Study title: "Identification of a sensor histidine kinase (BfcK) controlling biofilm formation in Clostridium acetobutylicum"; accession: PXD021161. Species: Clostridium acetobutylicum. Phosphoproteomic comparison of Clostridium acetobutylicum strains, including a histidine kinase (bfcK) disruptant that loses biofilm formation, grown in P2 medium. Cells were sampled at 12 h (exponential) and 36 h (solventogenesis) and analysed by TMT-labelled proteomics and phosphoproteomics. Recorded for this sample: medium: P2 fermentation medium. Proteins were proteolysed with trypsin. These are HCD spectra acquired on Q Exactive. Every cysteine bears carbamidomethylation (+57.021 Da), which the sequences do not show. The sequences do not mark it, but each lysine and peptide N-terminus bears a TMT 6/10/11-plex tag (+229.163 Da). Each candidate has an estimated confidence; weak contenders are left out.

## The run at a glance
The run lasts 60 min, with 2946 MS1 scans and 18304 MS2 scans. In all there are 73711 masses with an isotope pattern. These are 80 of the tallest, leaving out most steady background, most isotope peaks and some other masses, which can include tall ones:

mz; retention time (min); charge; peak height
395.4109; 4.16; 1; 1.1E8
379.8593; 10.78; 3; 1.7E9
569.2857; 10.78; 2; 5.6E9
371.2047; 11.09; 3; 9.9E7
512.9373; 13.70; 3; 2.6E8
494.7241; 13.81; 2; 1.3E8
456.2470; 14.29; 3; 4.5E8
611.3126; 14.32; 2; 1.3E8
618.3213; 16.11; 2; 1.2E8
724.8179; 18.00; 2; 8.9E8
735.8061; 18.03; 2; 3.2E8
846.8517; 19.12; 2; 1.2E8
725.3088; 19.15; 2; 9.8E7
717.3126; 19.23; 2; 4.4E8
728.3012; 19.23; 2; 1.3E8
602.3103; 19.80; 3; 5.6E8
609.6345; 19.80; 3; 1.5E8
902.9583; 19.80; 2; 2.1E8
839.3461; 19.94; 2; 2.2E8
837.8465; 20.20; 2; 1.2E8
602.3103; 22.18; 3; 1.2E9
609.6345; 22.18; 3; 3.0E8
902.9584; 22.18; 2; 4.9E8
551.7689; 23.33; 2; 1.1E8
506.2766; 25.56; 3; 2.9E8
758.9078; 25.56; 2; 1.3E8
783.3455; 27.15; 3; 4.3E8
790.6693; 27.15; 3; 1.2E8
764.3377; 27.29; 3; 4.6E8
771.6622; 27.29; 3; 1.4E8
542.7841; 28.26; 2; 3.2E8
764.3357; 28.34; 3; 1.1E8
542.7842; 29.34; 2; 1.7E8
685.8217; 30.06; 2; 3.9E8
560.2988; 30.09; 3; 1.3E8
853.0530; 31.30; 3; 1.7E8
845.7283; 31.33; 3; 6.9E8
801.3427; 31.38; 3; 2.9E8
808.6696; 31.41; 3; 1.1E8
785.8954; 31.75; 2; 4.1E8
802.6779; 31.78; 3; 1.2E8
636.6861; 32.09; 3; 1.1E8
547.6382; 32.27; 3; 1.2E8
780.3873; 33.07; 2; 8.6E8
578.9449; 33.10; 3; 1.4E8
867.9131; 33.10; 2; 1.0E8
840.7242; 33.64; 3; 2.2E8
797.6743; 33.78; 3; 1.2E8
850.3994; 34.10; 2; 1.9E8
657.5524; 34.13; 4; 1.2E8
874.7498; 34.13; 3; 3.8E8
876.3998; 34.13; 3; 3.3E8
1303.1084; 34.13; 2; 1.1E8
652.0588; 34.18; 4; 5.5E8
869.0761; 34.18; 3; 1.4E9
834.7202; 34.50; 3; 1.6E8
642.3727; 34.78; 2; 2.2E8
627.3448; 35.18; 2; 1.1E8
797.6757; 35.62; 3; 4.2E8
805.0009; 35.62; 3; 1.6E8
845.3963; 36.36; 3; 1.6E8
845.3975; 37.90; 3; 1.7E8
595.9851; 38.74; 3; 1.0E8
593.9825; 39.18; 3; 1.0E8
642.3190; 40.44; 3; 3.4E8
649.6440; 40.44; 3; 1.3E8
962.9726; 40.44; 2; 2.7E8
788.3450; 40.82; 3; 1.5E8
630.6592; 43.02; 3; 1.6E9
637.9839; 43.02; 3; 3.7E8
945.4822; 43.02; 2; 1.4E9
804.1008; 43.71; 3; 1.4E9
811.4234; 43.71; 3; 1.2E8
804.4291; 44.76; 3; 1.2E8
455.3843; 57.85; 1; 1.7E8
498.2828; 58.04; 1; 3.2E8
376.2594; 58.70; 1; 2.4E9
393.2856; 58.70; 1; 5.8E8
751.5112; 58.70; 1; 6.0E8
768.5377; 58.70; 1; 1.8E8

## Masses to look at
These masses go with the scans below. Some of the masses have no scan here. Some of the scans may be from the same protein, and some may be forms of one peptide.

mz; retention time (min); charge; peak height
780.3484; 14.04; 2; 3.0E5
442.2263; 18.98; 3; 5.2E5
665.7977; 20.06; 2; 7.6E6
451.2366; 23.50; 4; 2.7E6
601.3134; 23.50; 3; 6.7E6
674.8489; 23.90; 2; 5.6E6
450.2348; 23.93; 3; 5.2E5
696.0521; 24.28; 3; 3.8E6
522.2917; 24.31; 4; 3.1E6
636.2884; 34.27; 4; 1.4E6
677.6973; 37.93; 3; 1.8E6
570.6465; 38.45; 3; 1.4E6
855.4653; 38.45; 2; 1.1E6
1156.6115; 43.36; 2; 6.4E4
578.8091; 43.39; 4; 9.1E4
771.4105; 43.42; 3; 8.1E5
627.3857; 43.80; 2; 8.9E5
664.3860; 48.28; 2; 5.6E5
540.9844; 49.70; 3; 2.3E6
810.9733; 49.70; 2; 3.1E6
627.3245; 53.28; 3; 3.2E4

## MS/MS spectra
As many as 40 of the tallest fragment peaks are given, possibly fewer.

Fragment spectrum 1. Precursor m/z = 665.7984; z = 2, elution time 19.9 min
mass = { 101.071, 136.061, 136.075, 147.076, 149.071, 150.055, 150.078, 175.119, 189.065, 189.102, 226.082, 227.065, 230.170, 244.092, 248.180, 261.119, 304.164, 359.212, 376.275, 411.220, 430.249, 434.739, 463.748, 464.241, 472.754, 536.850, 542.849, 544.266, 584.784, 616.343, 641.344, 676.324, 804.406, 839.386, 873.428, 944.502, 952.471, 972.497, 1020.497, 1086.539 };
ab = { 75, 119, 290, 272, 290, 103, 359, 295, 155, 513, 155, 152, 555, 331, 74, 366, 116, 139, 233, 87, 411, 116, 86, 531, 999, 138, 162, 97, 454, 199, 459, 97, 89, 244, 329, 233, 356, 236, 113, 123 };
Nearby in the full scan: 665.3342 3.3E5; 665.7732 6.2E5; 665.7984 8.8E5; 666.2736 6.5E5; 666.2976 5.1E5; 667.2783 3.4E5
Fragment assignments: 147.076 is y1+, 261.119 is y2+, 359.212 is b1+, 430.249 is b2+, 641.344 is b4+, 804.406 is b5+, 244.092 is y2-NH3+, 873.428 is b6-H3PO4+, 972.497 is b7-H3PO4+, 1086.539 is b8-H3PO4+, 101.071 is Q immonium, 136.075 is Y immonium, 230.170 is tag ion
Call: EAPNYS(+79.97)VNQ, probability 99%
Protein: Inosine-5'-monophosphate dehydrogenase (guaB, Q97FM8)

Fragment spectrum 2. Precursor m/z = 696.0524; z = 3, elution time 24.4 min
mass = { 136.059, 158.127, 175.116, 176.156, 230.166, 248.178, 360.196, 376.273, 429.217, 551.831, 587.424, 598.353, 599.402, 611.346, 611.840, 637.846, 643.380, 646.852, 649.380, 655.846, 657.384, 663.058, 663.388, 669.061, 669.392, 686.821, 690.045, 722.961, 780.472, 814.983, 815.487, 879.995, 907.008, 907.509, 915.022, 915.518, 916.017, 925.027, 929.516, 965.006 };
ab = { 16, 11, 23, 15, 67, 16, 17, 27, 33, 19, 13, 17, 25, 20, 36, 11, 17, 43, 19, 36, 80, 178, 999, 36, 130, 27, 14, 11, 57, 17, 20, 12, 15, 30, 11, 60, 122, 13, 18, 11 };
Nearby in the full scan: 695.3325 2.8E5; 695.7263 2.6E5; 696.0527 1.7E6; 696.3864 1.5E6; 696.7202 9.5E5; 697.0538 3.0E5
Fragment assignments: 175.116 is y1+, 360.196 is y3+, 587.424 is b1+, 722.961 is b7++, 780.472 is b8++, 429.217 is y4-H3PO4+, 814.983 is b9-H3PO4++, 663.388 is p-H3PO4+++, 690.045 is p-H2O+++, 230.166 is tag ion, 815.487 is b9-H3PO4++ 13C
Call: KFPNAAKDS(+79.97)QGR, probability 90%
Protein: Inosine-5'-monophosphate dehydrogenase (guaB, Q97FM8)

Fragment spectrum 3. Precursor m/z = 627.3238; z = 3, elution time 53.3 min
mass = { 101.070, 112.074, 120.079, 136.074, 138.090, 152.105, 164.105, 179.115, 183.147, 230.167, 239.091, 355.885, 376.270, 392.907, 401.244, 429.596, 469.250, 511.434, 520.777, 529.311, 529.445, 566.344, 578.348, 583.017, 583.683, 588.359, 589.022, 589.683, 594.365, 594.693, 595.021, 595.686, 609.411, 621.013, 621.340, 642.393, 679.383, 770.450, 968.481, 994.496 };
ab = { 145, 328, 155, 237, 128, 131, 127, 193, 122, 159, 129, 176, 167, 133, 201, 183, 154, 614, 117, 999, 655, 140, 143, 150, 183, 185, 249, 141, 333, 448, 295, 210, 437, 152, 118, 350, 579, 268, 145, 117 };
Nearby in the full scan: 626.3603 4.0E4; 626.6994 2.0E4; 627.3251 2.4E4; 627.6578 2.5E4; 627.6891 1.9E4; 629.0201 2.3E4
Fragment assignments: 469.250 is y3+, 679.383 is y5+, 529.311 is b3+, 642.393 is b4+, 770.450 is b5+, 101.070 is Q immonium, 120.079 is F immonium, 136.074 is Y immonium, 230.167 is tag ion
Call: IADIQTSY(+79.97)PIFFR, probability 50%; or IADIQTS(+79.97)YPIFFR, probability 25%; or IADIQT(+79.97)SYPIFFR, probability 15%
Positional isomers that this scan does not fully resolve.
Protein: Probable manganese-dependent inorganic pyrophosphatase (ppaC, Q97H75)

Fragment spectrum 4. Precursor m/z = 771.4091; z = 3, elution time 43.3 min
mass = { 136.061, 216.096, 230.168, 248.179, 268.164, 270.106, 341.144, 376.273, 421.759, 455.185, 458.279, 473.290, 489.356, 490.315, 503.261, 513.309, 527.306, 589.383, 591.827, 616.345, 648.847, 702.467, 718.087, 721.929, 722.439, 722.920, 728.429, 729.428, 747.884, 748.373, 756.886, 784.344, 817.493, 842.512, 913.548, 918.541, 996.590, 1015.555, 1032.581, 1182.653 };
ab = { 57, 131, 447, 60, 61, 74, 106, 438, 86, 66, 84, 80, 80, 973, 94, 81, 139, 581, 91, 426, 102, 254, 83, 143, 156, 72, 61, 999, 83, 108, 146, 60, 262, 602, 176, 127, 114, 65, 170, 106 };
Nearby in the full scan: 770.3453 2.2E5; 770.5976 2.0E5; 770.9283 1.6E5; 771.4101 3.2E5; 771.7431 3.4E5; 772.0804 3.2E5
Fragment assignments: 376.273 is y1+, 490.315 is y2+, 589.383 is y3+, 702.467 is y4+, 817.493 is y5+, 918.541 is y6+, 1032.581 is y7+, 503.261 is b3+, 616.345 is b4+, 729.428 is b5+, 842.512 is b6+, 913.548 is b7+, 473.290 is y2-NH3+, 1015.555 is y7-NH3+, 996.590 is b8-H3PO4+, 1182.653 is b10-H3PO4+, 216.096 is NT internal, 230.168 is tag ion
Call: EGSLIIAT(+79.97)GENTDLVNK, probability 99%
Protein: Probable manganese-dependent inorganic pyrophosphatase (ppaC, Q97H75)

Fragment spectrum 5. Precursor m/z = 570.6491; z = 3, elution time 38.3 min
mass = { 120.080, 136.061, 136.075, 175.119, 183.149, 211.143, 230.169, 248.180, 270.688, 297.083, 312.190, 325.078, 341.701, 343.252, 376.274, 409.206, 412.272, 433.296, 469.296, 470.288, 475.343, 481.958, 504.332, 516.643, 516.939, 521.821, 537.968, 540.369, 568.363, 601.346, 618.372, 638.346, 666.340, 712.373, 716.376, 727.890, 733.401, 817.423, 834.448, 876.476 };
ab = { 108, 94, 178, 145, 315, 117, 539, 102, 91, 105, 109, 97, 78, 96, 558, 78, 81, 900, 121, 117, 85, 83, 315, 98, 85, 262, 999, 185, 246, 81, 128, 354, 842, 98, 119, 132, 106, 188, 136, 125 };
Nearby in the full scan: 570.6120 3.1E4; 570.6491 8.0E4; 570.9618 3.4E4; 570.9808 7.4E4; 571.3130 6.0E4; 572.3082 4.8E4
Fragment assignments: 376.274 is y1+, 433.296 is y2+, 504.332 is y3+, 618.372 is y4+, 733.401 is y5+, 834.448 is y6+, 343.252 is b1+, 666.340 is b4+, 876.476 is b6+, 601.346 is y4-NH3+, 716.376 is y5-NH3+, 817.423 is y6-NH3+, 412.272 is b2-H3PO4+, 469.296 is b3-H3PO4+, 568.363 is b4-H3PO4+, 638.346 is a4+, 183.149 is PI-CO internal, 211.143 is PI internal, 312.190 is PIT internal, 230.169 is tag ion
Call: IS(+79.97)GVPITDNAGK, probability 99%
Protein: Inosine-5'-monophosphate dehydrogenase (guaB, Q97FM8)

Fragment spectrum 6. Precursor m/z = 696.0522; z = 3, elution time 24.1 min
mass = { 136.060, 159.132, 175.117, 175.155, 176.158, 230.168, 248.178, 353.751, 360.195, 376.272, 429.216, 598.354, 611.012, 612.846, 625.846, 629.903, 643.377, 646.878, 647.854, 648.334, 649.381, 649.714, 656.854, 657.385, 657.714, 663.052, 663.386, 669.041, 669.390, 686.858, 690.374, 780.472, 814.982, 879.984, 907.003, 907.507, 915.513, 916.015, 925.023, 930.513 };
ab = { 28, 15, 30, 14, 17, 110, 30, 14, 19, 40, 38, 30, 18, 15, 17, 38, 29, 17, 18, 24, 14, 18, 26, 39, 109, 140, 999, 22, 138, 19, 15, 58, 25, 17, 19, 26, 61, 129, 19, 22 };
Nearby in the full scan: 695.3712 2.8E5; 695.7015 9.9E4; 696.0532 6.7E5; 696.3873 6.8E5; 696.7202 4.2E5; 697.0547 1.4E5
Same precursor as scan 2 and at about the same time. Shared peaks include scan 2's b8++, y1+ and y3+.
Fragment assignments: 175.117 is y1+, 360.195 is y3+, 780.472 is b8++, 429.216 is y4-H3PO4+, 814.982 is b9-H3PO4++, 663.386 is p-H3PO4+++, 690.374 is p-NH3+++, 230.168 is tag ion
Call: KFPNAAKDS(+79.97)QGR, probability 90%
Protein: Inosine-5'-monophosphate dehydrogenase (guaB, Q97FM8)

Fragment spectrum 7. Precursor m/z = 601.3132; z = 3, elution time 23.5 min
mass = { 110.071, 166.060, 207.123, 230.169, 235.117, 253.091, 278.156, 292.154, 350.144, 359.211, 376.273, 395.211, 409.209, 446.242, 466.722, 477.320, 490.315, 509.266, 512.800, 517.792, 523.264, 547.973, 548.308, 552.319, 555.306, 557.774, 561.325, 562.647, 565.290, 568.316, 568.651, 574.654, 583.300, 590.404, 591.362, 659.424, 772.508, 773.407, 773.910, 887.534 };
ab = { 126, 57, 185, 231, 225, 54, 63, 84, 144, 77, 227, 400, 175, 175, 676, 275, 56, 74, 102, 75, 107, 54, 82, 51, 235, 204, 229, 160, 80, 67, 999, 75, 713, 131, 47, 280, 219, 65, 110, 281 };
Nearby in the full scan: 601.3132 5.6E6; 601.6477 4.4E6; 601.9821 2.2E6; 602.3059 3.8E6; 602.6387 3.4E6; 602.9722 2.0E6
Fragment assignments: 376.273 is y1+, 477.320 is y2+, 590.404 is y3+, 359.211 is b1+, 446.242 is b2+, 583.300 is b3+, 292.154 is b3++, 409.209 is b5++, 466.722 is b6++, 523.264 is b7++, 659.424 is y4-H3PO4+, 772.508 is y5-H3PO4+, 887.534 is y6-H3PO4+, 512.800 is y7-H3PO4++, 561.325 is y8-H3PO4++, 565.290 is b3-H2O+, 557.774 is b8-H3PO4++, 555.306 is a3+, 568.651 is p-H3PO4+++, 207.123 is HP-CO internal, 235.117 is HP internal, 253.091 is HD internal, 350.144 is PHD internal, 110.071 is H immonium, 230.169 is tag ion
Call: ESHPHDIS(+79.97)ITK, probability 99%
Protein: Inosine-5'-monophosphate dehydrogenase (guaB, Q97FM8)

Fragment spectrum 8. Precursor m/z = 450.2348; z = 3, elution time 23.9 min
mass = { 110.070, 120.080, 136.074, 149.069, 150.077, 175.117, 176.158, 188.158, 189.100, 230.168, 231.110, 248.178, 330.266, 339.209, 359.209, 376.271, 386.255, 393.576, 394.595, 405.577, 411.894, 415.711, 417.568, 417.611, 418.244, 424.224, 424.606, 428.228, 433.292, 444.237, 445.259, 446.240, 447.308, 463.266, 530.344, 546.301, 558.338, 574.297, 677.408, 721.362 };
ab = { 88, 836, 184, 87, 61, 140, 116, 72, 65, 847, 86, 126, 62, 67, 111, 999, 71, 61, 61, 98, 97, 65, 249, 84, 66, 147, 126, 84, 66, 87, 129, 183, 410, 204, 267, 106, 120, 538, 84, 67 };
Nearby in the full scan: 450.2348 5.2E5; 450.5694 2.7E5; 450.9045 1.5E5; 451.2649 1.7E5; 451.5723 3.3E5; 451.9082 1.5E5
Fragment assignments: 376.271 is y1+, 447.308 is y2+, 359.209 is b1+, 446.240 is b2+, 574.297 is b3+, 721.362 is b4+, 530.344 is y3-H3PO4+, 677.408 is y4-H3PO4+, 339.209 is y4-H3PO4++, 428.228 is b2-H2O+, 418.244 is a2+, 546.301 is a3+, 417.568 is p-H3PO4+++, 120.080 is F immonium, 230.168 is tag ion
Call: ESQFT(+79.97)AK, probability 99%
Protein: Stage 0 sporulation protein A homolog (CA_C0321, Q97M77)

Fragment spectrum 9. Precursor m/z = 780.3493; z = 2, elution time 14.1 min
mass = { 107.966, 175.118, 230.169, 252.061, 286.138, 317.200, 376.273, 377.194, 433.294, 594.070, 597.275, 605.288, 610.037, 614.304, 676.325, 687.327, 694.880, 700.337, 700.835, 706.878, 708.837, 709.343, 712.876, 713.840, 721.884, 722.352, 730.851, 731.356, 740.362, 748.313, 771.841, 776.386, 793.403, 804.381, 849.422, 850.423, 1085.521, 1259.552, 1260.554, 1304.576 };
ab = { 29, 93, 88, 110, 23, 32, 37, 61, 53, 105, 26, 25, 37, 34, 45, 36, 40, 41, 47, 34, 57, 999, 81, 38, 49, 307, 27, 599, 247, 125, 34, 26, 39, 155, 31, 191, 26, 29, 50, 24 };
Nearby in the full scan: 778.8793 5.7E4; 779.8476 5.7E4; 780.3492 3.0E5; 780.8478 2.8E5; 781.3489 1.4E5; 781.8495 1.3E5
Fragment assignments: 175.118 is y1+, 377.194 is y3+, 317.200 is b1+, 605.288 is b3+, 676.325 is b4+, 804.381 is b5+, 1085.521 is b8-H3PO4+, 776.386 is a5+, 731.356 is p-H3PO4++, 230.169 is tag ion
Call: SCQAQPTT(+79.97)MAR, probability 50%; or SCQAQPT(+79.97)TMAR, probability 45%
Positional isomers that this scan does not fully resolve.
Protein: Kappa-casein (CSN3, P02668, Bos taurus), a common contaminant

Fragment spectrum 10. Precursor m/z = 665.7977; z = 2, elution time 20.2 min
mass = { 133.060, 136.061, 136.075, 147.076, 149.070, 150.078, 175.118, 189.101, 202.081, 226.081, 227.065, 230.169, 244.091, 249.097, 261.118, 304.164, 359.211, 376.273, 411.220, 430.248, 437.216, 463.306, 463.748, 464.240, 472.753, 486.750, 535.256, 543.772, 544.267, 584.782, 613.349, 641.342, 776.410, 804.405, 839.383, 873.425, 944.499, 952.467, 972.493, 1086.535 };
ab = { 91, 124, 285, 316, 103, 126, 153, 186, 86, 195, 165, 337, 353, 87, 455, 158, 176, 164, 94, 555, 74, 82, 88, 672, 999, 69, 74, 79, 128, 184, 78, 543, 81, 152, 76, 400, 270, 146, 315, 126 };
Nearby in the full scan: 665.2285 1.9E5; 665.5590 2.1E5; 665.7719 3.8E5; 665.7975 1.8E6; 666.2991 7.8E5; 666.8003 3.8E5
Same precursor as scan 1 and at about the same time. Shared peaks include scan 1's b1+, b2+, b4+, b5+, y1+ and y2+.
Fragment assignments: 147.076 is y1+, 261.118 is y2+, 359.211 is b1+, 430.248 is b2+, 641.342 is b4+, 804.405 is b5+, 244.091 is y2-NH3+, 873.425 is b6-H3PO4+, 972.493 is b7-H3PO4+, 1086.535 is b8-H3PO4+, 613.349 is a4+, 776.410 is a5+, 136.075 is Y immonium, 230.169 is tag ion
Call: EAPNYS(+79.97)VNQ, probability 99%
Protein: Inosine-5'-monophosphate dehydrogenase (guaB, Q97FM8)

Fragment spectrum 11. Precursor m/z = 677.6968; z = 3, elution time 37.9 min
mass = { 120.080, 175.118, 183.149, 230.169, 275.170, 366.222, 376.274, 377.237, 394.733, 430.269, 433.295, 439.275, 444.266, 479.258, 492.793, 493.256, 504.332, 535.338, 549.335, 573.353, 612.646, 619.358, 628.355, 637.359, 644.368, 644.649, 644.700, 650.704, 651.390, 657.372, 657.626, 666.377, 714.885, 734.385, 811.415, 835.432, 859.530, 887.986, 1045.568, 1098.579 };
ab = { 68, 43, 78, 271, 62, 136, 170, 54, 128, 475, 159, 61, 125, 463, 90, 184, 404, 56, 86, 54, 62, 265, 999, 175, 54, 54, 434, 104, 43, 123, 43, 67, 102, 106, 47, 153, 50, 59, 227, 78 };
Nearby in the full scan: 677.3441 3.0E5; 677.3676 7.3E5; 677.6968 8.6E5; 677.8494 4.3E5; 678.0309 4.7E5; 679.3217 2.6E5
Fragment assignments: 376.274 is y1+, 433.295 is y2+, 504.332 is y3+, 549.335 is b2+, 275.170 is b2++, 493.256 is b6++, 366.222 is b4-H3PO4++, 394.733 is b5-H3PO4++, 444.266 is b6-H3PO4++, 492.793 is b7-H3PO4++, 657.372 is b10-H3PO4++, 644.368 is p-H3PO4+++, 230.169 is tag ion, 644.700 is p-H3PO4+++ 13C
Call: YRIS(+79.97)GVPITDNAGK isolated at M+2, probability 15%; or YRISGVPIT(+79.97)DN(+0.98)AGK isolated at M+1, probability 10%; or something else, probability 75%
Protein: Inosine-5'-monophosphate dehydrogenase (guaB, Q97FM8), if the peptide is right

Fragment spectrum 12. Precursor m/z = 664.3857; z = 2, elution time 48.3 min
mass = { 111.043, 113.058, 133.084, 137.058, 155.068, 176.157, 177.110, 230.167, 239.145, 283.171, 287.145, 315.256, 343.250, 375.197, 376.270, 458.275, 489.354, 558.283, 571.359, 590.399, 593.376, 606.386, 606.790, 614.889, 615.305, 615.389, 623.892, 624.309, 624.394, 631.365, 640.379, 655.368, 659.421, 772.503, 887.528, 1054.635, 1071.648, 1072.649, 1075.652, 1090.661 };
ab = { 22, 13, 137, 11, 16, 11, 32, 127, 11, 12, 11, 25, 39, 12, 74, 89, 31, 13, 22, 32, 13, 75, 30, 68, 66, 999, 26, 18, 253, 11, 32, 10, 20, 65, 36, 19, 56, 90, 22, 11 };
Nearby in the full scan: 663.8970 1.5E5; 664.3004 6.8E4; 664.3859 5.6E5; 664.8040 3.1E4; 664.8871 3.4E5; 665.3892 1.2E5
Fragment assignments: 376.270 is y1+, 489.354 is y2+, 590.399 is y3+, 343.250 is b1+, 458.275 is b2+, 571.359 is b3+, 659.421 is y4-H3PO4+, 772.503 is y5-H3PO4+, 887.528 is y6-H3PO4+, 640.379 is b4-H3PO4+, 315.256 is a1+, 615.389 is p-H3PO4++, 655.368 is p-H2O++, 230.167 is tag ion
Call: IDLS(+79.97)TLK, probability 85%; or something else, probability 15%
Protein: 3-isopropylmalate dehydratase large subunit (leuC, Q97EE0)

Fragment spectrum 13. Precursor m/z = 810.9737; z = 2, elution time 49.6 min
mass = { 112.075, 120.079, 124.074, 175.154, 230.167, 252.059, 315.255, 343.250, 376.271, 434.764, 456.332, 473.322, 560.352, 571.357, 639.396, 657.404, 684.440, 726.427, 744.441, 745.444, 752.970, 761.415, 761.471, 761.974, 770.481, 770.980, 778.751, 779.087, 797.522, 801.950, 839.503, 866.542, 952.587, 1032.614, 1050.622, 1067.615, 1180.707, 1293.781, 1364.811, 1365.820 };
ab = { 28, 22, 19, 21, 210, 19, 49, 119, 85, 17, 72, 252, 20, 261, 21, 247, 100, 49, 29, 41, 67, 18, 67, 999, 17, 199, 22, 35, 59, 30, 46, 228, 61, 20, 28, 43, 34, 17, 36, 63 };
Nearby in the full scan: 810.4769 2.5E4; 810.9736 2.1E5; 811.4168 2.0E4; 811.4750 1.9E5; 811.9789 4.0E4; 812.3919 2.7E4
Fragment assignments: 376.271 is y1+, 473.322 is y2+, 560.352 is y3+, 657.404 is y4+, 343.250 is b1+, 456.332 is b2+, 571.357 is b3+, 684.440 is b4+, 797.522 is b5+, 639.396 is y4-H2O+, 726.427 is y5-H3PO4+, 839.503 is y6-H3PO4+, 952.587 is y7-H3PO4+, 1067.615 is y8-H3PO4+, 1180.707 is y9-H3PO4+, 866.542 is b6-H3PO4+, 1050.622 is b8-H3PO4+, 315.255 is a1+, 761.974 is p-H3PO4++, 801.950 is p-H2O++, 230.167 is tag ion
Call: LIDIIS(+79.97)PSPK, probability 99%
Protein: Small ribosomal subunit protein uS10 (rpsJ, Q97EH7)

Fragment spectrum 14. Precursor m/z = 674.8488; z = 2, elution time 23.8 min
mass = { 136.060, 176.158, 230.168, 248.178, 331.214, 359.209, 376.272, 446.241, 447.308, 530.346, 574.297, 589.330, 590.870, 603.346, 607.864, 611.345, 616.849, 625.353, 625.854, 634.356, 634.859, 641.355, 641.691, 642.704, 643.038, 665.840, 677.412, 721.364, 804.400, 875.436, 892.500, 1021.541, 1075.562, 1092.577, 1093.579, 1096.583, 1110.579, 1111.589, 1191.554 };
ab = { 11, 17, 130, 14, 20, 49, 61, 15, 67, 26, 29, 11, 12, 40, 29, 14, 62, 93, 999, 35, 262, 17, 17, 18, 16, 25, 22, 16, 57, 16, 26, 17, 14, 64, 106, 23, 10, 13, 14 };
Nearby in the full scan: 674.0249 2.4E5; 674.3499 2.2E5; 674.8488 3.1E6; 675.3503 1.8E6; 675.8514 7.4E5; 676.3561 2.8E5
Same neutral mass as scan 8, in a different charge state and at about the same time. The peaks in common include that scan's b1+, b2+, b3+, b4+, y1+ and y2+.
Fragment assignments: 376.272 is y1+, 447.308 is y2+, 359.209 is b1+, 446.241 is b2+, 574.297 is b3+, 721.364 is b4+, 530.346 is y3-H3PO4+, 677.412 is y4-H3PO4+, 892.500 is y6-H3PO4+, 804.400 is b5-H3PO4+, 875.436 is b6-H3PO4+, 331.214 is a1+, 625.854 is p-H3PO4++, 665.840 is p-H2O++, 230.168 is tag ion
Call: ESQFT(+79.97)AK, probability 99%
Protein: Stage 0 sporulation protein A homolog (CA_C0321, Q97M77)

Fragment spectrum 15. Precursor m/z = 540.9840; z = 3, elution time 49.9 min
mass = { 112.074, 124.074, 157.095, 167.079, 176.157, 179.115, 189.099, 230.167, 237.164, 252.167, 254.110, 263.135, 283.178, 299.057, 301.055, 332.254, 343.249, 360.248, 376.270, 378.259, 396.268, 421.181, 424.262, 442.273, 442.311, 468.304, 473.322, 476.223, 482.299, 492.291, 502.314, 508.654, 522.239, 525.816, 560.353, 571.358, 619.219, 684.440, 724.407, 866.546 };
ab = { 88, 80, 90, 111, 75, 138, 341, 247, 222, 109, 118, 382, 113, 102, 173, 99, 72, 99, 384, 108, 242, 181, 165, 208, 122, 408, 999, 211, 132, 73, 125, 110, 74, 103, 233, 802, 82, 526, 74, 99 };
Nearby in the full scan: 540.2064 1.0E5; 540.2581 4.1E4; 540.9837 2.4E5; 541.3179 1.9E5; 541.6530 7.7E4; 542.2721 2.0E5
The same neutral mass as scan 13, at another charge and at about the same time. Shared peaks include scan 13's b1+, b3+, b4+, y1+, y2+ and y3+.
Fragment assignments: 376.270 is y1+, 473.322 is y2+, 237.164 is y2++, 560.353 is y3+, 343.249 is b1+, 571.358 is b3+, 684.440 is b4+, 866.546 is b6-H3PO4+, 230.167 is tag ion
Call: LIDIIS(+79.97)PSPK, probability 98%
Protein: Small ribosomal subunit protein uS10 (rpsJ, Q97EH7)

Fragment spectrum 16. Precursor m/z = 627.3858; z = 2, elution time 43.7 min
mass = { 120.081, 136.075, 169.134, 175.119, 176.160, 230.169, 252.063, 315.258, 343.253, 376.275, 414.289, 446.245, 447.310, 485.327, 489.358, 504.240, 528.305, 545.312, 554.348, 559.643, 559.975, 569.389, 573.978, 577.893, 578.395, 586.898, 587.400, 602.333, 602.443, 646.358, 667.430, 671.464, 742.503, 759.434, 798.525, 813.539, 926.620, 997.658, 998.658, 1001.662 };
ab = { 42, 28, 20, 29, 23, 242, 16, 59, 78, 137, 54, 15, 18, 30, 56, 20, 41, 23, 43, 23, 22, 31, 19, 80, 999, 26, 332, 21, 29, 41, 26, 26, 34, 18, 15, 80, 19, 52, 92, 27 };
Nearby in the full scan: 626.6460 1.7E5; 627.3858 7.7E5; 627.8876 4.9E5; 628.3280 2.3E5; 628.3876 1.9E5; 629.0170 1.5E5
Fragment assignments: 376.275 is y1+, 489.358 is y2+, 602.443 is y3+, 343.253 is b1+, 414.289 is b2+, 485.327 is b3+, 671.464 is y4-H3PO4+, 742.503 is y5-H3PO4+, 813.539 is y6-H3PO4+, 554.348 is b4-H3PO4+, 667.430 is b5-H3PO4+, 315.258 is a1+, 578.395 is p-H3PO4++, 230.169 is tag ion
Call: IAAS(+79.97)ILK, probability 90%
Protein: 3-isopropylmalate dehydratase large subunit (leuC, Q97EE0)

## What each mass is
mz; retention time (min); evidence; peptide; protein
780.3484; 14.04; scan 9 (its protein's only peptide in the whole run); SCQAQPTT(+79.97)MAR (site uncertain); CSN3 of Bos taurus, a contaminant (rests on one peptide)
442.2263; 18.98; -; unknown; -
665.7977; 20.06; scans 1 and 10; EAPNYS(+79.97)VNQ; guaB
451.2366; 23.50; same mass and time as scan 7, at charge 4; ESHPHDIS(+79.97)ITK; guaB
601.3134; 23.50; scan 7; ESHPHDIS(+79.97)ITK; guaB
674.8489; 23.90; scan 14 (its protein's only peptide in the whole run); ESQFT(+79.97)AK; Stage 0 sporulation protein A homolog (Q97M77) (rests on one peptide)
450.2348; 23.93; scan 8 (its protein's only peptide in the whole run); ESQFT(+79.97)AK; Stage 0 sporulation protein A homolog (Q97M77) (rests on one peptide)
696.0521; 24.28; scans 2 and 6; KFPNAAKDS(+79.97)QGR; guaB
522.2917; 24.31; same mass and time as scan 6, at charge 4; KFPNAAKDS(+79.97)QGR; guaB
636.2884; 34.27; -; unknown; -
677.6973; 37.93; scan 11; YRIS(+79.97)GVPITDNAGK isolated at M+2 (only a guess); guaB, if the peptide is right
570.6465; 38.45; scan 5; IS(+79.97)GVPITDNAGK; guaB
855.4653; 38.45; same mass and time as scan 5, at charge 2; IS(+79.97)GVPITDNAGK; guaB
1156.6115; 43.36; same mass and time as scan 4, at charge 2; EGSLIIAT(+79.97)GENTDLVNK; ppaC
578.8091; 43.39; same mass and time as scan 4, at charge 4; EGSLIIAT(+79.97)GENTDLVNK; ppaC
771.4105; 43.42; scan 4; EGSLIIAT(+79.97)GENTDLVNK; ppaC
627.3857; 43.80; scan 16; IAAS(+79.97)ILK; leuC
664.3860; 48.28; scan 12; IDLS(+79.97)TLK; leuC
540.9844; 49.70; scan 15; LIDIIS(+79.97)PSPK; rpsJ
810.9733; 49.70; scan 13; LIDIIS(+79.97)PSPK; rpsJ
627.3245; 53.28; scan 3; IADIQTSY(+79.97)PIFFR (site uncertain); ppaC

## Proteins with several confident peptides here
- Scans 1, 2, 5, 6, 7 and 10: 4 peptides of Inosine-5'-monophosphate dehydrogenase (guaB, Q97FM8). These scans cover residues 118-129, 205-216 and 466-485 of its 485 residues. Scan 11 may belong here too.
- Scans 3 and 4: 2 peptides of Probable manganese-dependent inorganic pyrophosphatase (ppaC, Q97H75). These scans cover residues 100-112 and 260-276 of its 310 residues.
- Scans 12 and 16: 2 peptides of 3-isopropylmalate dehydratase large subunit (leuC, Q97EE0). These scans cover residues 265-271 and 312-318 of its 422 residues.